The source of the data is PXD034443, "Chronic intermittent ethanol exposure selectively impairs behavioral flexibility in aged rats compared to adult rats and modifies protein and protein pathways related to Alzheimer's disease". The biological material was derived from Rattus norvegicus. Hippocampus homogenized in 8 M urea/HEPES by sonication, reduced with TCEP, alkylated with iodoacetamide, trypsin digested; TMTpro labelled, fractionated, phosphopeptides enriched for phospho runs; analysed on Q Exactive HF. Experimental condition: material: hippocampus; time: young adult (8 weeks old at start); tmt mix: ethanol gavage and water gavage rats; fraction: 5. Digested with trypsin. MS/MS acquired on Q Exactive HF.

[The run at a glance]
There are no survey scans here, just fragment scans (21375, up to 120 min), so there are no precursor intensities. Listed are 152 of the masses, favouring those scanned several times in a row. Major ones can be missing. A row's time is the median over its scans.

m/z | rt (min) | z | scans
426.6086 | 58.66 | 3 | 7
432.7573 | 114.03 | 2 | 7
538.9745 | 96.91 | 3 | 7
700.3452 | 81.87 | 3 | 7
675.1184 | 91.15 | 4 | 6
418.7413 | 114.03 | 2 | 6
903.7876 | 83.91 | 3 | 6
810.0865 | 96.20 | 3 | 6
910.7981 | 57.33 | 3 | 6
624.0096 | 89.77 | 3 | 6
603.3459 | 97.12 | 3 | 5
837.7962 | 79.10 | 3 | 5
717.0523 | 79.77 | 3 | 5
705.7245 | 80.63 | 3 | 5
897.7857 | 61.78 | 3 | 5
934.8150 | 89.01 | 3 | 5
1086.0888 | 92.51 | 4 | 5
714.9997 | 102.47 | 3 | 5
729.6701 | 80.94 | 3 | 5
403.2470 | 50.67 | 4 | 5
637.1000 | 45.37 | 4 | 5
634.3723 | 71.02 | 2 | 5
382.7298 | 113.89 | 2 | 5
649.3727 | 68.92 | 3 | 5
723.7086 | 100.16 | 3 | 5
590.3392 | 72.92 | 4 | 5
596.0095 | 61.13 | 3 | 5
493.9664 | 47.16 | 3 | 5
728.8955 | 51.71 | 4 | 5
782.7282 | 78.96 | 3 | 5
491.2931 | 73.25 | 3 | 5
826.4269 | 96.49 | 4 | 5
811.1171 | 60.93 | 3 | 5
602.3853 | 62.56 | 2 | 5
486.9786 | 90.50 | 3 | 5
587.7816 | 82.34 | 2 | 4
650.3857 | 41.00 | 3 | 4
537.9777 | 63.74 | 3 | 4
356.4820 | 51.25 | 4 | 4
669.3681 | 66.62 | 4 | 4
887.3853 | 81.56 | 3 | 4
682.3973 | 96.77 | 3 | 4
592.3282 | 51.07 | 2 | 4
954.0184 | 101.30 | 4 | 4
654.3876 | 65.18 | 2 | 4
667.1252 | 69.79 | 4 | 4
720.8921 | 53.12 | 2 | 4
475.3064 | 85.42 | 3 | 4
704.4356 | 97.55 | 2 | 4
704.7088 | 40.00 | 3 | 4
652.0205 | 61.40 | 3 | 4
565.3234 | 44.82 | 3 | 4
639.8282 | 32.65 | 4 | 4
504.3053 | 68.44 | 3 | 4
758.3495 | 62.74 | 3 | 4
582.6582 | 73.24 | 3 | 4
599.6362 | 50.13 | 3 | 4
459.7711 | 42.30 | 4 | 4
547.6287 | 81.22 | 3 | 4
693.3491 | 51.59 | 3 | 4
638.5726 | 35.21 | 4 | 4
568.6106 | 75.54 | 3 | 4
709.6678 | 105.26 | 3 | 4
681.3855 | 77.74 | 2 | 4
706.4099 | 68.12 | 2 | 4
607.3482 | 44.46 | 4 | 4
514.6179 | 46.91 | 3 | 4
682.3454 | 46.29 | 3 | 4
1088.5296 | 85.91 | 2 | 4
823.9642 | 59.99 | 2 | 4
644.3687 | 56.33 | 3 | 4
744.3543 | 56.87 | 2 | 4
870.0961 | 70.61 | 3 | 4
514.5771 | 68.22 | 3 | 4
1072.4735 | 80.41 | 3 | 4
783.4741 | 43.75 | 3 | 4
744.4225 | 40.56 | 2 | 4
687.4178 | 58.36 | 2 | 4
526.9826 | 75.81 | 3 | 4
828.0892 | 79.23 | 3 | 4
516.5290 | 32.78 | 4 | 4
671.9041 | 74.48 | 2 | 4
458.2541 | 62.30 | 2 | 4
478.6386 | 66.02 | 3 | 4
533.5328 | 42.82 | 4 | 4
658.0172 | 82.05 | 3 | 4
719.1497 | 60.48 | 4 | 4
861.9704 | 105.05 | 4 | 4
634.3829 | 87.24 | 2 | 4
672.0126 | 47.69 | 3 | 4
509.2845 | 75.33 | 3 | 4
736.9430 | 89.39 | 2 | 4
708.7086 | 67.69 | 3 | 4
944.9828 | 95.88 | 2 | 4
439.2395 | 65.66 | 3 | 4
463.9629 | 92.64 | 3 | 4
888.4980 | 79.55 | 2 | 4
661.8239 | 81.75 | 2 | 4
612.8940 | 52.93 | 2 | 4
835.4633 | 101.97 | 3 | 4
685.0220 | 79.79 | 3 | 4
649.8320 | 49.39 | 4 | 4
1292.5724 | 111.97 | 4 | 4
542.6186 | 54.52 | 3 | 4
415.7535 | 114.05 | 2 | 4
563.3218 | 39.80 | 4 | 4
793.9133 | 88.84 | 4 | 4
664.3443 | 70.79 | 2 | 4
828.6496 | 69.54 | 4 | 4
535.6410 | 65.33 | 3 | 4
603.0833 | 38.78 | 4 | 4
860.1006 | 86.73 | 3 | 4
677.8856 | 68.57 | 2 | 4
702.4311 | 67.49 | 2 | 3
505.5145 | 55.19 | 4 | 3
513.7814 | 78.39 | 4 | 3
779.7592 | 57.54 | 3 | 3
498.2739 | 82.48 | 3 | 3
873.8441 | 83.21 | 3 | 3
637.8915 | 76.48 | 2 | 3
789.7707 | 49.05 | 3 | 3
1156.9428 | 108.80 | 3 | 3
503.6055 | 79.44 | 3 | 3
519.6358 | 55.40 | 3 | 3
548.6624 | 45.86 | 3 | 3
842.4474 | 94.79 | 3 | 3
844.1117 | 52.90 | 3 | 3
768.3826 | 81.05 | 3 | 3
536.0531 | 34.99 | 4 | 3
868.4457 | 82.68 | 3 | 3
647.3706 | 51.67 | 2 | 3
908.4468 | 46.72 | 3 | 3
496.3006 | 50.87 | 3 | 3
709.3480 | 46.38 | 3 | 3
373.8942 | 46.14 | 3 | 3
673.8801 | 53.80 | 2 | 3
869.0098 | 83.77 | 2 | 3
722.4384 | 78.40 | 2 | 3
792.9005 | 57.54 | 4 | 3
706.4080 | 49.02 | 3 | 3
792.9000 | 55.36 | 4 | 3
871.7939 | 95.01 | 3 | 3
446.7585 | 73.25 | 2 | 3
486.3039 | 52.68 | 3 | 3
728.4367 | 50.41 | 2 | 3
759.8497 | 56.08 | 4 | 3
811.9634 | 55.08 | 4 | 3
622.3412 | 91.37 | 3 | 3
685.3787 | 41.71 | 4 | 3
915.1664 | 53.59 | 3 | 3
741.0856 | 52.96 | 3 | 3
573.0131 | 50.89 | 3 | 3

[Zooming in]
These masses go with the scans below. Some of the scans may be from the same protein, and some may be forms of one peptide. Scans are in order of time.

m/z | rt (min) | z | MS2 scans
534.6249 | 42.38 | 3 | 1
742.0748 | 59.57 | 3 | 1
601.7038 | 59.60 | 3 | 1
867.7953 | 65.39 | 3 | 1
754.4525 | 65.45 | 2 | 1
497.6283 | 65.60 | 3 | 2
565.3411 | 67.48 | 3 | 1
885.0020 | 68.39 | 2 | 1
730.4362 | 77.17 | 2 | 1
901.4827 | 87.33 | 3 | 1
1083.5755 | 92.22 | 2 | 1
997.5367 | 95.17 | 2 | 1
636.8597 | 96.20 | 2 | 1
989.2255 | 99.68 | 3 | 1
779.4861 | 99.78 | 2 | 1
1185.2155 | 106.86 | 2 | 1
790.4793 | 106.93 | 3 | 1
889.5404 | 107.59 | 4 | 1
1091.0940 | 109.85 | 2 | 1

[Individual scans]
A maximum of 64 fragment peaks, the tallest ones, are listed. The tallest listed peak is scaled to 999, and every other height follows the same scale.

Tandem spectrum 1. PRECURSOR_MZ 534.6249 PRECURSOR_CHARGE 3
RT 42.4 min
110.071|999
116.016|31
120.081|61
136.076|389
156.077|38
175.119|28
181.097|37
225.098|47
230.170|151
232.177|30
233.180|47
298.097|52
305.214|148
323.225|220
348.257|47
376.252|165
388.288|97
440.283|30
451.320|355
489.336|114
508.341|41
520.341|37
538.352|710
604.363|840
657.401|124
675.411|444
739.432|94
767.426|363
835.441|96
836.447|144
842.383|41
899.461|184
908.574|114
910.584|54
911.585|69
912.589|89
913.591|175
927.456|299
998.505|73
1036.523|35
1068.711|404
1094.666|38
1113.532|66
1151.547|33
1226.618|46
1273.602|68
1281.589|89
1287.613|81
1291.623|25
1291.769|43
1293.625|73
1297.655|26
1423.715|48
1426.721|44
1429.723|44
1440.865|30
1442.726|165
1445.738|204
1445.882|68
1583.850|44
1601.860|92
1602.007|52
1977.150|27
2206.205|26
Sequence: (tmtpro)-ALDYC(cam)HSK(tmtpro)
Match probability: 0.99
From: Casein kinase II subunit alpha (Csnk2a2, F7FH41)
Fragment assignments:
| m/z | ion |
|---|---|
| 110.07 | imm. H |
| 136.08 | imm. Y |
| 225.10 | int(HS) |
| 298.10 | int(C(cam)H) |
| 305.21 | cleaved tag |
| 348.26 | a1 |
| 376.25 | b1 |
| 451.32 | y1 |
| 489.34 | b2 |
| 520.34 | y2-H2O |
| 538.35 | y2 |
| 604.36 | b3 |
| 657.40 | y3-H2O |
| 675.41 | y3 |
| 739.43 | a4 |
| 767.43 | b4 |
| 835.44 | y4 |
| 899.46 | a5 |
| 927.46 | b5 |
| 998.51 | y5 |
| 1113.53 | y6 |
| 1151.55 | b7 |
| 1226.62 | y7 |
| 1601.86 | p |

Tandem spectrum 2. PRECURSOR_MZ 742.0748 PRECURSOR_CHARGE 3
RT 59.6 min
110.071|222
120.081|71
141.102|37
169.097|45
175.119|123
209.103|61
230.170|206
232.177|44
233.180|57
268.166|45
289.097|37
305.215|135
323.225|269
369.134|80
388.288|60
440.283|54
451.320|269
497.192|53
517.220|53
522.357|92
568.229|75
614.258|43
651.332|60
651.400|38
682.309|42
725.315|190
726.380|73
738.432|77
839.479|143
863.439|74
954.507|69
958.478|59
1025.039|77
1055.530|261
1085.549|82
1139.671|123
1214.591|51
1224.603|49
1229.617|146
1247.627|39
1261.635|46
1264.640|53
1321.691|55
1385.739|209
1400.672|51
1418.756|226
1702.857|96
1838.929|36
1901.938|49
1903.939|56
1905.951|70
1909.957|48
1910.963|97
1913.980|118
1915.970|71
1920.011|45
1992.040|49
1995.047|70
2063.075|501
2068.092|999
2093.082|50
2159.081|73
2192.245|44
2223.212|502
Sequence: (tmtpro)-SK(tmtpro)WEMDTSEAK(tmtpro)
Match probability: 0.99
From: YLP motif-containing protein 1 (Ylpm1, A0A0G2JYQ3)
Fragment assignments:
| m/z | ion |
|---|---|
| 305.22 | cleaved tag |
| 451.32 | y1 |
| 522.36 | y2 |
| 651.40 | y3 |
| 738.43 | y4 |
| 839.48 | y5 |
| 954.51 | y6 |
| 1085.55 | y7 |
| 1139.67 | b4 |
| 1214.59 | y8 |
| 1385.74 | b6 |
| 1400.67 | y9 |
| 1702.86 | b9 |

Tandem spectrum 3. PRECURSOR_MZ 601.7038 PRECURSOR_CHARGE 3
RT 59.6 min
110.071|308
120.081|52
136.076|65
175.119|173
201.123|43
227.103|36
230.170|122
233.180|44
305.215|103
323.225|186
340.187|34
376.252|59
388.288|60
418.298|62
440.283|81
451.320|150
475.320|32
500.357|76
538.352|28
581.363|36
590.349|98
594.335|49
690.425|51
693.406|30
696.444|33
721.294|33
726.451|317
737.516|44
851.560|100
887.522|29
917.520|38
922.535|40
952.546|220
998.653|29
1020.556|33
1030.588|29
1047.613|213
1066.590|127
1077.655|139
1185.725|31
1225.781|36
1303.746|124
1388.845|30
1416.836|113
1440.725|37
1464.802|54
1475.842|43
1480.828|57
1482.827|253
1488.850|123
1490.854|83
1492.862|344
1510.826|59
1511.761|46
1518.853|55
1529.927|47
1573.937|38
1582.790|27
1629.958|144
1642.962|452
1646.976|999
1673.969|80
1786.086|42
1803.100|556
Sequence: (tmtpro)-K(tmtpro)NPEPELLVR
Match probability: 0.99
From: Glucosidase II alpha subunit (Ganab, D3ZAN3)
Fragment assignments:
| m/z | ion |
|---|---|
| 175.12 | y1 |
| 305.22 | cleaved tag |
| 340.19 | int(PEL) |
| 500.36 | y4 |
| 726.45 | y6 |
| 737.52 | b1 |
| 851.56 | b2 |
| 952.55 | y8 |
| 1066.59 | y9 |
| 1077.66 | b4 |
| 1303.75 | b6 |
| 1388.85 | a7 |
| 1416.84 | b7 |
| 1529.93 | b8 |
| 1803.10 | p |

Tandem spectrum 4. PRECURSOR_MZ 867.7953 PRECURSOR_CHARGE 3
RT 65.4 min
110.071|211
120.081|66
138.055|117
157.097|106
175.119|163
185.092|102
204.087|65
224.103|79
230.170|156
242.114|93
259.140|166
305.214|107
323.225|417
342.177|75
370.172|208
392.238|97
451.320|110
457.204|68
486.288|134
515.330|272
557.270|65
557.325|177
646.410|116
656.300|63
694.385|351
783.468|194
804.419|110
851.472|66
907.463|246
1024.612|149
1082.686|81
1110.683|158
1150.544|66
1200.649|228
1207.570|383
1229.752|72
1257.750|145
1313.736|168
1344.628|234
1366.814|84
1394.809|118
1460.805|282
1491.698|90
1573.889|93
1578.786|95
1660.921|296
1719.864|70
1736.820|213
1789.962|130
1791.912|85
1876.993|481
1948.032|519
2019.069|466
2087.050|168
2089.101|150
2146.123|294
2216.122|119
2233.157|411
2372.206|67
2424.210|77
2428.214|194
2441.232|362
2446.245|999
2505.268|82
Sequence: (tmtpro)-K(tmtpro)EPFFHGQDNYDQLVR
Match probability: 0.90
From: Casein kinase II subunit alpha (Csnk2a2, F7FH41)
Fragment assignments:
| m/z | ion |
|---|---|
| 110.07 | imm. H |
| 120.08 | imm. F |
| 175.12 | y1 |
| 305.21 | cleaved tag |
| 515.33 | y4 |
| 907.46 | y7 |
| 1082.69 | a4 |
| 1110.68 | b4 |
| 1150.54 | y9 |
| 1207.57 | y10 |
| 1229.75 | a5 |
| 1257.75 | b5 |
| 1344.63 | y11 |
| 1366.81 | a6 |
| 1394.81 | b6 |
| 1491.70 | y12 |
| 2087.05 | b12 |

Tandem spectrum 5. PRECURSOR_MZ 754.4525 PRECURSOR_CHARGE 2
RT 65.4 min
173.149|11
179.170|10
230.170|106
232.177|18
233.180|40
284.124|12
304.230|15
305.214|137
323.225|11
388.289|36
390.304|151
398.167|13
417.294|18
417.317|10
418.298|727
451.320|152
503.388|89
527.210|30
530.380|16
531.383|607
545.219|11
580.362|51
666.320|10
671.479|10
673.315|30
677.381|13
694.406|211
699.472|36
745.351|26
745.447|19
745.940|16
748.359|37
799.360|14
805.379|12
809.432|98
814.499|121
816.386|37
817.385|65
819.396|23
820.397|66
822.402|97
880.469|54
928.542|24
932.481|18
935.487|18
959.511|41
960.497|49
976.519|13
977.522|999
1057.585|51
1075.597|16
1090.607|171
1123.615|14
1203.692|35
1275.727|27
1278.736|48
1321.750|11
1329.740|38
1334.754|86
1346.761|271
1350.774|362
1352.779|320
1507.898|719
Sequence: (tmtpro)-LIPADNEK(tmtpro)
Match probability: 0.99
From: Dihydrolipoyllysine-residue acetyltransferase component of pyruvate dehydrogenase complex, mitochondrial (Dlat, P08461)
Fragment assignments:
| m/z | ion |
|---|---|
| 284.12 | int(PAD) |
| 305.21 | cleaved tag |
| 390.30 | a1 |
| 398.17 | int(PADN) |
| 418.30 | b1 |
| 451.32 | y1 |
| 503.39 | a2 |
| 527.21 | int(PADNE) |
| 531.38 | b2 |
| 580.36 | y2 |
| 671.48 | a4 |
| 677.38 | y3-NH3 |
| 694.41 | y3 |
| 699.47 | b4 |
| 745.45 | p-H2O++ |
| 745.94 | p-NH3++ |
| 809.43 | y4 |
| 814.50 | b5 |
| 880.47 | y5 |
| 928.54 | b6 |
| 959.51 | y6-H2O |
| 960.50 | y6-NH3 |
| 977.52 | y6 |
| 1057.59 | b7 |
| 1090.61 | y7 |
| 1507.90 | p |

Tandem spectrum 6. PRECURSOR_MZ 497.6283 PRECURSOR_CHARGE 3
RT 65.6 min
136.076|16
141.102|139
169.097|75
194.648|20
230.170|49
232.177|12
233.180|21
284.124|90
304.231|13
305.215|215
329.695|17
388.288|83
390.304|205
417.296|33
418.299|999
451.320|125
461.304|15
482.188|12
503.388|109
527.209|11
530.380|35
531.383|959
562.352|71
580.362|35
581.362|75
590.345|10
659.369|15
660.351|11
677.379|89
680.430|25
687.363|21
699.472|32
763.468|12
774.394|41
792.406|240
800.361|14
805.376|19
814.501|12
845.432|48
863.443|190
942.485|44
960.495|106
Relative to scan 5, the neutral mass is about 17.03 Da lighter. Recurring here: scan 5's b1, b2, b4, b5, y1 and y2. Shifted by that mass: that scan's y3 to 677.38, y4 to 792.41, y5 to 863.44, y6 to 960.50.
Sequence: (tmtpro)-LIPADN(-nh3)EK(tmtpro)
Match probability: 0.90
From: Dihydrolipoyllysine-residue acetyltransferase component of pyruvate dehydrogenase complex, mitochondrial (Dlat, P08461)
Fragment assignments:
| m/z | ion |
|---|---|
| 141.10 | int(PA-CO) |
| 169.10 | int(PA) |
| 284.12 | int(PAD) |
| 305.22 | cleaved tag |
| 390.30 | a1 |
| 418.30 | b1 |
| 451.32 | y1 |
| 503.39 | a2 |
| 531.38 | b2 |
| 562.35 | y2-H2O |
| 580.36 | y2 |
| 659.37 | y3-H2O |
| 660.35 | y3-NH3 |
| 677.38 | y3 |
| 699.47 | b4 |
| 774.39 | y4-H2O |
| 792.41 | y4 |
| 814.50 | b5 |
| 845.43 | y5-H2O |
| 863.44 | y5 |
| 942.49 | y6-H2O |
| 960.50 | y6 |

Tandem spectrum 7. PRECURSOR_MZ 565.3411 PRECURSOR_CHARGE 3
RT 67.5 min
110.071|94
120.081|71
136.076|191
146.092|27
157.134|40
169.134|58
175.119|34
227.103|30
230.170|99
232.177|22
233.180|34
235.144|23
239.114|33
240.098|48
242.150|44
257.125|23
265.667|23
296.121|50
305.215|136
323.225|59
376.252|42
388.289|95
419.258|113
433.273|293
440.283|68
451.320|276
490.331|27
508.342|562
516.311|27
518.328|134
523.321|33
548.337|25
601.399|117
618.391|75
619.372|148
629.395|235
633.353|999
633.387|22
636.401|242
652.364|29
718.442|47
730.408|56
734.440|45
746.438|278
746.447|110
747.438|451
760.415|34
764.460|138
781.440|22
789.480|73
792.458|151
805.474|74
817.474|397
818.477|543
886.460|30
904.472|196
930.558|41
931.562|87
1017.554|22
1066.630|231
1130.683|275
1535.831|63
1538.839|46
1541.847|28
Sequence: (tmtpro)-NVDLAIQQGK(tmtpro)
Match probability: 0.99
From: DmX-like protein 1 (Dmxl1, A0A8I5ZU67)
Fragment assignments:
| m/z | ion |
|---|---|
| 242.15 | int(IQ) |
| 257.13 | int(QQ) |
| 305.22 | cleaved tag |
| 419.26 | b1 |
| 451.32 | y1 |
| 490.33 | a2 |
| 508.34 | y2 |
| 518.33 | b2 |
| 618.39 | y3-H2O |
| 619.37 | y3-NH3 |
| 633.35 | b3 |
| 636.40 | y3 |
| 718.44 | a4 |
| 746.44 | b4 |
| 746.45 | y4-H2O |
| 747.44 | y4-NH3 |
| 764.46 | y4 |
| 789.48 | a5 |
| 817.47 | b5 |
| 930.56 | b6 |
| 931.56 | y6-NH3 |

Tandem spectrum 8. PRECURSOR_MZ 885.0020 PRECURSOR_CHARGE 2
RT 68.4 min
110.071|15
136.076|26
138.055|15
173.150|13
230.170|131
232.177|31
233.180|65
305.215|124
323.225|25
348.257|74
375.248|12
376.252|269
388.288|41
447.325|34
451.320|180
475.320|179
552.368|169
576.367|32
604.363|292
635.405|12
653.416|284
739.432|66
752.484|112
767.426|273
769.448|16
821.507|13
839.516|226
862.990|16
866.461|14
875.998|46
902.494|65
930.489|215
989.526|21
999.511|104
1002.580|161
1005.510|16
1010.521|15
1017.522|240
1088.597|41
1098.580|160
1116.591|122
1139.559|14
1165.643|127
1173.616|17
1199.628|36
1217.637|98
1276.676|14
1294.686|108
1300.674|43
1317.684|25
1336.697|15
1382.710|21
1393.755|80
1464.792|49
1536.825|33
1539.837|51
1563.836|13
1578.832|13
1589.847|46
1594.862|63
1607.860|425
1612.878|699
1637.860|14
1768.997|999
Sequence: (tmtpro)-AVEYYSVTTK(tmtpro)
Match probability: 0.99
From: Family with sequence similarity 120 member C (Fam120c, A0A8I6A052)
Fragment assignments:
| m/z | ion |
|---|---|
| 136.08 | imm. Y |
| 305.22 | cleaved tag |
| 348.26 | a1 |
| 376.25 | b1 |
| 447.33 | a2 |
| 451.32 | y1 |
| 475.32 | b2 |
| 552.37 | y2 |
| 576.37 | a3 |
| 604.36 | b3 |
| 635.41 | y3-H2O |
| 653.42 | y3 |
| 739.43 | a4 |
| 752.48 | y4 |
| 767.43 | b4 |
| 821.51 | y5-H2O |
| 839.52 | y5 |
| 876.00 | p-H2O++ |
| 902.49 | a5 |
| 930.49 | b5 |
| 989.53 | a6 |
| 999.51 | b6-H2O |
| 1002.58 | y6 |
| 1017.52 | b6 |
| 1088.60 | a7 |
| 1098.58 | b7-H2O |
| 1116.59 | b7 |
| 1165.64 | y7 |
| 1199.63 | b8-H2O |
| 1217.64 | b8 |
| 1276.68 | y8-H2O |
| 1294.69 | y8 |
| 1300.67 | b9-H2O |
| 1393.76 | y9 |
| 1769.00 | p |

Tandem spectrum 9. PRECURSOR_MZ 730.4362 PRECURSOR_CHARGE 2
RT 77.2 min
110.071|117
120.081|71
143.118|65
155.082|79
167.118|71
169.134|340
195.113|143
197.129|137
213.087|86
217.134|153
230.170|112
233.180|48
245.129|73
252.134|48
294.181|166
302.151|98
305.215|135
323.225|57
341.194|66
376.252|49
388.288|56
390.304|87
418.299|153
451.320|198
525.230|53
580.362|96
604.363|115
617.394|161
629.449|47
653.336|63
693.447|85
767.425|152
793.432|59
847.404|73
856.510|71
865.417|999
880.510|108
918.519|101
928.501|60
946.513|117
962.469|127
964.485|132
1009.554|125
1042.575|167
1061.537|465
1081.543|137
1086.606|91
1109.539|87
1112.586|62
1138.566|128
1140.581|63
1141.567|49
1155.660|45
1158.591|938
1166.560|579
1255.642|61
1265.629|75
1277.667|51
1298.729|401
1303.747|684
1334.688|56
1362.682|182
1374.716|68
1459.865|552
Sequence: (tmtpro)-IGEYLEK(tmtpro)
Match probability: 0.90
From: Cullin-associated NEDD8-dissociated protein 1 (Cand1, P97536)
Fragment assignments:
| m/z | ion |
|---|---|
| 305.22 | cleaved tag |
| 390.30 | a1 |
| 418.30 | b1 |
| 451.32 | y1 |
| 580.36 | y2 |
| 604.36 | b3 |
| 693.45 | y3 |
| 767.43 | b4 |
| 856.51 | y4 |
| 880.51 | b5 |
| 1009.55 | b6 |
| 1042.58 | y6 |
| 1459.87 | p |

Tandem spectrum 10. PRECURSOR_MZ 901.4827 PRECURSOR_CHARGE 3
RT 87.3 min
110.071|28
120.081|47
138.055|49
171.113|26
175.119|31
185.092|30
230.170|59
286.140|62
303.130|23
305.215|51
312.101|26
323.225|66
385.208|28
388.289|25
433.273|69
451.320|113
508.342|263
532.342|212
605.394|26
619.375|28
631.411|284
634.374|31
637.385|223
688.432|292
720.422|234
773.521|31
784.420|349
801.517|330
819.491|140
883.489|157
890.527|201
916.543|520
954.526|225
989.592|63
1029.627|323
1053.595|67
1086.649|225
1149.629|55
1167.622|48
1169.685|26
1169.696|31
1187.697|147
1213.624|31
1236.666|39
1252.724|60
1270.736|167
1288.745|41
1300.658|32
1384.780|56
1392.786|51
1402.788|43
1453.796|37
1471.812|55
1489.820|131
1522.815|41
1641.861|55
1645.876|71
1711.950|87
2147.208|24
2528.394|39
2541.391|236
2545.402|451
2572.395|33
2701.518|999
Sequence: (tmtpro)-GAVVGIDLGTTNSC(cam)VAVM(ox)EGK(tmtpro)
Match probability: 0.99
From: Stress-70 protein, mitochondrial (Hspa9, P48721)
Fragment assignments:
| m/z | ion |
|---|---|
| 171.11 | int(AV) |
| 286.14 | int(GID) |
| 303.13 | int(TNS) |
| 305.22 | cleaved tag |
| 385.21 | int(VGID) |
| 433.27 | b2 |
| 451.32 | y1 |
| 508.34 | y2 |
| 532.34 | b3 |
| 619.38 | y3-H2O |
| 631.41 | b4 |
| 637.39 | y3 |
| 688.43 | b5 |
| 720.42 | y4-CH4SO |
| 773.52 | a6 |
| 784.42 | y4 |
| 801.52 | b6 |
| 819.49 | y5-CH4SO |
| 883.49 | y5 |
| 890.53 | y6-CH4SO |
| 916.54 | b7 |
| 954.53 | y6 |
| 989.59 | y7-CH4SO |
| 1029.63 | b8 |
| 1053.60 | y7 |
| 1086.65 | b9 |
| 1149.63 | y8-CH4SO |
| 1169.69 | b10-H2O |
| 1187.70 | b10 |
| 1213.62 | y8 |
| 1236.67 | y9-CH4SO |
| 1270.74 | b11-H2O |
| 1288.75 | b11 |
| 1300.66 | y9 |
| 1384.78 | b12-H2O |
| 1402.79 | b12 |
| 1471.81 | b13-H2O |
| 1489.82 | b13 |

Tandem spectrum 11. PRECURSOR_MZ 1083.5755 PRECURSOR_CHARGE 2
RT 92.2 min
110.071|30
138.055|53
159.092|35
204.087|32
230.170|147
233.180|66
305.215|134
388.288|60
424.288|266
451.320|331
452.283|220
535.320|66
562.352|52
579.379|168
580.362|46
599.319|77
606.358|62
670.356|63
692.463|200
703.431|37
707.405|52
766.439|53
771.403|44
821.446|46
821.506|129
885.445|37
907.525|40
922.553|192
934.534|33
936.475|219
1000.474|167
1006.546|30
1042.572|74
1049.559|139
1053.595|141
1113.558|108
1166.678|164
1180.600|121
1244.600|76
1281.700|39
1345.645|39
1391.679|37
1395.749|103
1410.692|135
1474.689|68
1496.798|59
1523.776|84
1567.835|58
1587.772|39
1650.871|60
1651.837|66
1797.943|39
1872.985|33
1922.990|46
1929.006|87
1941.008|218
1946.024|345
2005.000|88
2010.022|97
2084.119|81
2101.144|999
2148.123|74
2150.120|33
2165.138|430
Sequence: (tmtpro)-FM(ox)ATNDLMTELQK(tmtpro)
Match probability: 0.99
From: Cullin-associated NEDD8-dissociated protein 1 (Cand1, P97536)
Fragment assignments:
| m/z | ion |
|---|---|
| 305.22 | cleaved tag |
| 424.29 | a1 |
| 451.32 | y1 |
| 452.28 | b1 |
| 535.32 | b2-CH4SO |
| 562.35 | y2-NH3 |
| 579.38 | y2 |
| 599.32 | b2 |
| 606.36 | b3-CH4SO |
| 670.36 | b3 |
| 692.46 | y3 |
| 707.41 | b4-CH4SO |
| 771.40 | b4 |
| 821.45 | b5-CH4SO |
| 821.51 | y4 |
| 885.45 | b5 |
| 922.55 | y5 |
| 936.48 | b6-CH4SO |
| 1000.47 | b6 |
| 1049.56 | b7-CH4SO |
| 1053.60 | y6 |
| 1113.56 | b7 |
| 1166.68 | y7 |
| 1180.60 | b8-CH4SO |
| 1244.60 | b8 |
| 1281.70 | y8 |
| 1345.65 | b9 |
| 1395.75 | y9 |
| 1410.69 | b10-CH4SO |
| 1474.69 | b10 |
| 1496.80 | y10 |
| 1523.78 | b11-CH4SO |
| 1567.84 | y11 |
| 1587.77 | b11 |
| 1650.87 | y12-CH4SO |
| 1651.84 | b12-CH4SO |

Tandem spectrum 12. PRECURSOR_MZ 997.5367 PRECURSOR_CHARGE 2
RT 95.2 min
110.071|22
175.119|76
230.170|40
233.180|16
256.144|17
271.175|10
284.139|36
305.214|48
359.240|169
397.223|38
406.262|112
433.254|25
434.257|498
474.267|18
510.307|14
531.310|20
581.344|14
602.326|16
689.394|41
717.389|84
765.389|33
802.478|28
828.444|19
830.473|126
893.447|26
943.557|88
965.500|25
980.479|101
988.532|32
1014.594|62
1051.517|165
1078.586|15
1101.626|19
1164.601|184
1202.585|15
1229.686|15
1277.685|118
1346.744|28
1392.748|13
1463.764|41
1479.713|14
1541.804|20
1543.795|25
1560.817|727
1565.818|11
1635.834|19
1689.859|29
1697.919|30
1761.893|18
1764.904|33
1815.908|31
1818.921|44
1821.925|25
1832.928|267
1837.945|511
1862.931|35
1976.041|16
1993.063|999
Sequence: (tmtpro)-EPWLLASQYQDAIR
Match probability: 0.99
From: Glucosidase II alpha subunit (Ganab, D3ZAN3)
Fragment assignments:
| m/z | ion |
|---|---|
| 175.12 | y1 |
| 256.14 | int(PW-CO) |
| 271.18 | y2-NH3 |
| 284.14 | int(PW) |
| 305.21 | cleaved tag |
| 359.24 | y3 |
| 397.22 | int(PWL) |
| 406.26 | a1 |
| 434.26 | b1 |
| 474.27 | y4 |
| 510.31 | int(PWLL) |
| 531.31 | b2 |
| 581.34 | int(PWLLA) |
| 602.33 | y5 |
| 689.39 | a3 |
| 717.39 | b3 |
| 765.39 | y6 |
| 802.48 | a4 |
| 830.47 | b4 |
| 893.45 | y7 |
| 943.56 | b5 |
| 980.48 | y8 |
| 988.53 | p-H2O++ |
| 1014.59 | b6 |
| 1051.52 | y9 |
| 1101.63 | b7 |
| 1164.60 | y10 |
| 1229.69 | b8 |
| 1277.69 | y11 |
| 1392.75 | b9 |
| 1463.76 | y12 |
| 1543.80 | y13-NH3 |
| 1560.82 | y13 |
| 1635.83 | b11 |
| 1689.86 | b12-NH3 |

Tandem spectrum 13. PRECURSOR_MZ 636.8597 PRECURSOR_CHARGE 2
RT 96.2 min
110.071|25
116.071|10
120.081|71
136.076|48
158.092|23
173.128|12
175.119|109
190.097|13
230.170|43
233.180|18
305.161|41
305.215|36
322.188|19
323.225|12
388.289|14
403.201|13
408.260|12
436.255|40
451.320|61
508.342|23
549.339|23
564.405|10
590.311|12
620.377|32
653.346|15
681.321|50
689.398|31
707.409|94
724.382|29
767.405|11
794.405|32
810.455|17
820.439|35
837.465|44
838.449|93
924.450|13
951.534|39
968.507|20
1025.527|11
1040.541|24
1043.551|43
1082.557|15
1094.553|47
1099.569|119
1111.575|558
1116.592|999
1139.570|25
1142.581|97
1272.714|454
Sequence: (tmtpro)-MLASMIFR
Match probability: 0.99
From: Casein kinase II subunit alpha (Csnk2a2, F7FH41)
Fragment assignments:
| m/z | ion |
|---|---|
| 120.08 | imm. F |
| 158.09 | y1-NH3 |
| 175.12 | y1 |
| 305.16 | y2-NH3 |
| 305.22 | cleaved tag |
| 322.19 | y2 |
| 403.20 | int(LASM) |
| 408.26 | a1 |
| 436.26 | b1 |
| 549.34 | b2 |
| 620.38 | b3 |
| 653.35 | y5 |
| 689.40 | b4-H2O |
| 707.41 | b4 |
| 724.38 | y6 |
| 810.46 | a5 |
| 820.44 | b5-H2O |
| 837.47 | y7 |
| 838.45 | b5 |
| 951.53 | b6 |
| 1272.71 | p |

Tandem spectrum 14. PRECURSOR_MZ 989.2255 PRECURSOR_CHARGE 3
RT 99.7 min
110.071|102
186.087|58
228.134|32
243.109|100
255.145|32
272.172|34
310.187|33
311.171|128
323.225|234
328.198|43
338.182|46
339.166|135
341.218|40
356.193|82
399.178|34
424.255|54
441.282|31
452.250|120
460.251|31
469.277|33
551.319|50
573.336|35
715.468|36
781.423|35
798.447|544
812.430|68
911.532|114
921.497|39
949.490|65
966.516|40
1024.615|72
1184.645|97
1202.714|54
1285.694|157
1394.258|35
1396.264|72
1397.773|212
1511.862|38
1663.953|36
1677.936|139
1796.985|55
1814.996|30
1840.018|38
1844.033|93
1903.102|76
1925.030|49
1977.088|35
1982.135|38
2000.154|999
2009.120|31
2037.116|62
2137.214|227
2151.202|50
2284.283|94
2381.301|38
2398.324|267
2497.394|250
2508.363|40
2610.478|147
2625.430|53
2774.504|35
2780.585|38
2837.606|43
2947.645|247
Sequence: (tmtpro)-QGGLLVNFHPSILTC(cam)LLPQLTSPR
Match probability: 0.90
From: Cullin-associated NEDD8-dissociated protein 1 (Cand1, P97536)
Fragment assignments:
| m/z | ion |
|---|---|
| 110.07 | imm. H |
| 228.13 | int(GGL) |
| 255.15 | y2-NH3 |
| 272.17 | y2 |
| 341.22 | int(GGLL) |
| 399.18 | int(NFH) |
| 460.25 | y4 |
| 573.34 | y5 |
| 781.42 | y7-NH3 |
| 798.45 | y7 |
| 911.53 | y8 |
| 1024.62 | y9 |
| 1184.65 | y10 |
| 1285.69 | y11 |
| 1511.86 | y13 |
| 1663.95 | b13-NH3 |
| 1677.94 | y15-H2O |
| 1815.00 | y16-H2O |
| 1925.03 | b15-NH3 |
| 2037.12 | b16-H2O |
| 2151.20 | b17-NH3 |
| 2774.50 | b23-NH3 |

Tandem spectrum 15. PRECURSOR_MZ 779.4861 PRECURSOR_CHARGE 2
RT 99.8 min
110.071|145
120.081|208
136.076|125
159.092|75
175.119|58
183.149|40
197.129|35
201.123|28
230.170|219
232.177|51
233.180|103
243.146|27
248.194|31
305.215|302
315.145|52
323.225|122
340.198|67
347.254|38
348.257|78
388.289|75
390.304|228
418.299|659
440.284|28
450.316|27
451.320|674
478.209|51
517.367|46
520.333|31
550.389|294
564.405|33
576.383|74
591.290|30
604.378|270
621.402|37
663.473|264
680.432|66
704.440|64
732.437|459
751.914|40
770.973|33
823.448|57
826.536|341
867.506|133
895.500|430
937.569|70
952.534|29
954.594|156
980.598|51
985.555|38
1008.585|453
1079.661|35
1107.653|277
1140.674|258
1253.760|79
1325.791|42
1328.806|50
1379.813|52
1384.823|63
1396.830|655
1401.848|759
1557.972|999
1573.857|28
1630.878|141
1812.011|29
Sequence: (tmtpro)-LWQYLVK(tmtpro)
Match probability: 0.99
From: DmX-like protein 1 (Dmxl1, A0A8I5ZU67)
Fragment assignments:
| m/z | ion |
|---|---|
| 136.08 | imm. Y |
| 159.09 | imm. W |
| 305.22 | cleaved tag |
| 315.15 | int(WQ) |
| 390.30 | a1 |
| 418.30 | b1 |
| 451.32 | y1 |
| 478.21 | int(WQY) |
| 550.39 | y2 |
| 576.38 | a2 |
| 591.29 | int(WQYL) |
| 604.38 | b2 |
| 663.47 | y3 |
| 704.44 | a3 |
| 732.44 | b3 |
| 770.97 | p-NH3++ |
| 826.54 | y4 |
| 867.51 | a4 |
| 895.50 | b4 |
| 937.57 | y5-NH3 |
| 954.59 | y5 |
| 1008.59 | b5 |
| 1079.66 | a6 |
| 1107.65 | b6 |
| 1140.67 | y6 |
| 1557.97 | p |

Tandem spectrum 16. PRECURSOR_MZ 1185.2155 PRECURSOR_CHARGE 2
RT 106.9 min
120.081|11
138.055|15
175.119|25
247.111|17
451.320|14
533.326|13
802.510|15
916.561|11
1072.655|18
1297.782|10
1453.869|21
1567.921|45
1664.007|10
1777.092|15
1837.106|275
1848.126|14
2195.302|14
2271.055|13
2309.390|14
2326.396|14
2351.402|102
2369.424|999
Sequence: (tmtpro)-IDLRPVLGEGVPILASFLR
Match probability: 0.90
From: Cullin-associated NEDD8-dissociated protein 1 (Cand1, P97536)
Fragment assignments:
| m/z | ion |
|---|---|
| 120.08 | imm. F |
| 175.12 | y1 |
| 533.33 | b2 |
| 802.51 | b4 |
| 916.56 | y8 |
| 1072.66 | y10 |
| 1297.78 | b9 |
| 1453.87 | b11 |
| 1567.92 | y15 |
| 1664.01 | b13 |
| 1777.09 | b14 |
| 1837.11 | y17 |
| 1848.13 | b15 |
| 2195.30 | b18 |
| 2369.42 | p |

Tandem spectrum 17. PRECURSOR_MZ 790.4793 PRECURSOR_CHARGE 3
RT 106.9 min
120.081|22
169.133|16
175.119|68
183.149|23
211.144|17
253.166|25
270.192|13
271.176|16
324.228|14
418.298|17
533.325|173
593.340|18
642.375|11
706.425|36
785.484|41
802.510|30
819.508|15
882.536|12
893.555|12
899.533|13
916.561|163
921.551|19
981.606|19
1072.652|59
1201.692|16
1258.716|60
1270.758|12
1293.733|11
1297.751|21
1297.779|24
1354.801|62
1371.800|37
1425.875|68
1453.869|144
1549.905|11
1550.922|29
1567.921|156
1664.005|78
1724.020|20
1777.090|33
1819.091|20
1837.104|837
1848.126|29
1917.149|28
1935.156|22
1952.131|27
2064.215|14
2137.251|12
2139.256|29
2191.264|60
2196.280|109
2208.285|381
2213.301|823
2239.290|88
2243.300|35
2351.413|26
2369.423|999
Same neutral mass as scan 16, at another charge and at about the same time. Recurring here: that scan's b13, b14, b15, y1, y8, y10, y15 and y17.
Sequence: (tmtpro)-IDLRPVLGEGVPILASFLR
Match probability: 0.99
From: Cullin-associated NEDD8-dissociated protein 1 (Cand1, P97536)
Fragment assignments:
| m/z | ion |
|---|---|
| 120.08 | imm. F |
| 175.12 | y1 |
| 183.15 | int(PI-CO) |
| 211.14 | int(PI) |
| 270.19 | y2-H2O |
| 271.18 | y2-NH3 |
| 324.23 | int(PIL) |
| 418.30 | b1 |
| 533.33 | b2 |
| 593.34 | y5 |
| 706.43 | y6 |
| 785.48 | b4-NH3 |
| 802.51 | b4 |
| 819.51 | y7 |
| 882.54 | b5-NH3 |
| 899.53 | y8-NH3 |
| 916.56 | y8 |
| 981.61 | b6-NH3 |
| 1072.65 | y10 |
| 1201.69 | y11 |
| 1258.72 | y12 |
| 1297.78 | b9 |
| 1354.80 | b10 |
| 1371.80 | y13 |
| 1425.88 | a11 |
| 1453.87 | b11 |
| 1549.91 | y15-H2O |
| 1550.92 | b12 |
| 1567.92 | y15 |
| 1664.01 | b13 |
| 1724.02 | y16 |
| 1777.09 | b14 |
| 1819.09 | y17-H2O |
| 1837.10 | y17 |
| 1848.13 | b15 |
| 1917.15 | b16-H2O |
| 1935.16 | b16 |
| 1952.13 | y18 |
| 2064.22 | b17-H2O |
| 2369.42 | p |

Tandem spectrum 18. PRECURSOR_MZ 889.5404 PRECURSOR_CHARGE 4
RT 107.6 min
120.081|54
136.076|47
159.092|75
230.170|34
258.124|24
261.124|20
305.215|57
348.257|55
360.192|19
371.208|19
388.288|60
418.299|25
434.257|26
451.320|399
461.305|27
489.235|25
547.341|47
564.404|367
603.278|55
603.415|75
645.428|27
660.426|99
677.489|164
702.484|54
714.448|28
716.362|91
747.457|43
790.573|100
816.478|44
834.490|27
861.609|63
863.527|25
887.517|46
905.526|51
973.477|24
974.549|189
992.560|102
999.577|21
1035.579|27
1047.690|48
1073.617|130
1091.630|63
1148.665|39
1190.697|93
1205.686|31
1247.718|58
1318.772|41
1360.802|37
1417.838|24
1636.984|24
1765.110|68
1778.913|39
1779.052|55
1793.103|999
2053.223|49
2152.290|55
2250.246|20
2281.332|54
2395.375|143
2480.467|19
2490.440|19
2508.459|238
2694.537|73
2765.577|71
Sequence: (tmtpro)-EIISSASVVGLK(tmtpro)PYVENIWALLLK(tmtpro)
Match probability: 0.99
From: Cullin-associated NEDD8-dissociated protein 1 (Cand1, P97536)
Fragment assignments:
| m/z | ion |
|---|---|
| 136.08 | imm. Y |
| 159.09 | imm. W |
| 258.12 | int(WA) |
| 261.12 | int(PY) |
| 305.22 | cleaved tag |
| 360.19 | int(PYV) |
| 371.21 | int(IWA) |
| 434.26 | b1 |
| 451.32 | y1 |
| 489.24 | int(PYVE) |
| 547.34 | b2 |
| 564.40 | y2 |
| 603.28 | int(PYVEN) |
| 603.42 | int(GLK(tmtpro)) |
| 660.43 | b3 |
| 677.49 | y3 |
| 702.48 | int(VGLK(tmtpro)) |
| 716.36 | int(PYVENI) |
| 747.46 | b4 |
| 790.57 | y4 |
| 816.48 | b5-H2O |
| 834.49 | b5 |
| 861.61 | y5 |
| 887.52 | b6-H2O |
| 905.53 | b6 |
| 974.55 | b7-H2O |
| 992.56 | b7 |
| 1047.69 | y6 |
| 1073.62 | b8-H2O |
| 1091.63 | b8 |
| 1190.70 | b9 |
| 1247.72 | b10 |
| 1360.80 | b11 |
| 1765.11 | a12 |
| 1793.10 | b12 |
| 2053.22 | b14 |
| 2152.29 | b15 |
| 2281.33 | b16 |
| 2395.38 | b17 |
| 2480.47 | a18 |
| 2490.44 | b18-H2O |
| 2508.46 | b18 |
| 2694.54 | b19 |
| 2765.58 | b20 |

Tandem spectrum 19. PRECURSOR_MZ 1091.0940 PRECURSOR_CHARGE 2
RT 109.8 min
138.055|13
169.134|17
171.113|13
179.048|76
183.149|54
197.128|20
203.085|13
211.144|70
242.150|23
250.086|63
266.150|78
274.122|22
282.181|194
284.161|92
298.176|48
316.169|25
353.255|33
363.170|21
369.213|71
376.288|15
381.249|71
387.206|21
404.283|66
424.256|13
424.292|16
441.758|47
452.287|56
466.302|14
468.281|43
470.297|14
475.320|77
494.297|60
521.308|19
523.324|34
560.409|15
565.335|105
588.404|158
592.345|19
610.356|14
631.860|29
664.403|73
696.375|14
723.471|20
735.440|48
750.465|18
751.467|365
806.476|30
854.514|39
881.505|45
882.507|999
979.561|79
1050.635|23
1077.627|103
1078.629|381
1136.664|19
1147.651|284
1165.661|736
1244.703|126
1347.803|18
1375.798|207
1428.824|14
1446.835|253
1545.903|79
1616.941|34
Sequence: (tmtpro)-VAIYMPVSPLAVAAMLAC(cam)
Match probability: 0.99
From: Acetyl-coenzyme A synthetase (Acss1, D3ZZN3)
Fragment assignments:
| m/z | ion |
|---|---|
| 169.13 | int(PV-CO) |
| 171.11 | int(AV) |
| 179.05 | y1 |
| 183.15 | int(PL-CO) |
| 197.13 | int(PV) |
| 203.09 | int(AM) |
| 211.14 | int(PL) |
| 242.15 | int(AVA) |
| 250.09 | y2 |
| 266.15 | int(PVS-H2O) |
| 274.12 | int(AAM) |
| 282.18 | int(PLA) |
| 284.16 | int(PVS) |
| 298.18 | int(SPL) |
| 316.17 | int(AML) |
| 363.17 | y3 |
| 369.21 | int(SPLA) |
| 376.29 | a1 |
| 381.25 | int(PLAV) |
| 387.21 | int(AAML) |
| 404.28 | b1 |
| 452.29 | int(PLAVA) |
| 475.32 | b2 |
| 494.30 | int(PVSPL) |
| 523.32 | int(PLAVAA) |
| 560.41 | a3 |
| 565.34 | int(PVSPLA) |
| 588.40 | b3 |
| 723.47 | a4 |
| 751.47 | b4 |
| 854.51 | a5 |
| 882.51 | b5 |
| 979.56 | b6 |
| 1050.64 | a7 |
| 1078.63 | b7 |
| 1147.65 | b8-H2O |
| 1165.66 | b8 |
| 1244.70 | b9-H2O |
| 1347.80 | a10 |
| 1375.80 | b10 |
| 1428.82 | b11-H2O |
| 1446.84 | b11 |
| 1545.90 | b12 |
| 1616.94 | b13 |

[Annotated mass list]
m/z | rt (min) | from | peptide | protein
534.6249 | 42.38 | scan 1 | (tmtpro)-ALDYC(cam)HSK(tmtpro) | Csnk2a2
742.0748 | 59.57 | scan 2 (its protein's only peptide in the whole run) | (tmtpro)-SK(tmtpro)WEMDTSEAK(tmtpro) | Ylpm1 (rests on one peptide)
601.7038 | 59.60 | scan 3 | (tmtpro)-K(tmtpro)NPEPELLVR | Ganab
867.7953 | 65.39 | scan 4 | (tmtpro)-K(tmtpro)EPFFHGQDNYDQLVR | Csnk2a2
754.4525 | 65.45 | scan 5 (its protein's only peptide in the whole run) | (tmtpro)-LIPADNEK(tmtpro) | Dlat (rests on one peptide)
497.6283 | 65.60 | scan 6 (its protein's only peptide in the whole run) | (tmtpro)-LIPADN(-nh3)EK(tmtpro) | Dlat (rests on one peptide)
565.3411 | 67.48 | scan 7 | (tmtpro)-NVDLAIQQGK(tmtpro) | Dmxl1
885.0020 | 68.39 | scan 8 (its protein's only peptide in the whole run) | (tmtpro)-AVEYYSVTTK(tmtpro) | Fam120c (rests on one peptide)
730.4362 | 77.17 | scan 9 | (tmtpro)-IGEYLEK(tmtpro) | Cand1
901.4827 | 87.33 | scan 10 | (tmtpro)-GAVVGIDLGTTNSC(cam)VAVM(ox)EGK(tmtpro) | Hspa9
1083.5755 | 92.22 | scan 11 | (tmtpro)-FM(ox)ATNDLMTELQK(tmtpro) | Cand1
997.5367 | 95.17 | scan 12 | (tmtpro)-EPWLLASQYQDAIR | Ganab
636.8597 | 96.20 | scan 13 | (tmtpro)-MLASMIFR | Csnk2a2
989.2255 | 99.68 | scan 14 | (tmtpro)-QGGLLVNFHPSILTC(cam)LLPQLTSPR | Cand1
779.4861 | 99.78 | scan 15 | (tmtpro)-LWQYLVK(tmtpro) | Dmxl1
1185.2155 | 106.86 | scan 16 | (tmtpro)-IDLRPVLGEGVPILASFLR | Cand1
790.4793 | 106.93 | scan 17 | (tmtpro)-IDLRPVLGEGVPILASFLR | Cand1
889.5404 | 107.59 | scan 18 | (tmtpro)-EIISSASVVGLK(tmtpro)PYVENIWALLLK(tmtpro) | Cand1
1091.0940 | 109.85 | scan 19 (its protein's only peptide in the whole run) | (tmtpro)-VAIYMPVSPLAVAAMLAC(cam) | Acss1 (rests on one peptide)

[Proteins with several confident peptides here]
- Scans 1, 4 and 13: 3 peptides of Casein kinase II subunit alpha (Csnk2a2, F7FH41). These scans cover residues 256-263 and 334-357 of its 462 residues.
- Scans 3 and 12: 2 peptides of Glucosidase II alpha subunit (Ganab, D3ZAN3). These scans cover residues 675-684 and 707-720 of its 966 residues.
- Scans 7 and 15: 2 peptides of DmX-like protein 1 (Dmxl1, A0A8I5ZU67). These scans cover residues 554-563 and 2631-2637 of its 3064 residues.
- Scans 9, 11, 14, 16, 17 and 18: 5 peptides of Cullin-associated NEDD8-dissociated protein 1 (Cand1, P97536). These scans cover residues 24-36, 165-188, 249-255, 642-660 and 915-938 of its 1230 residues.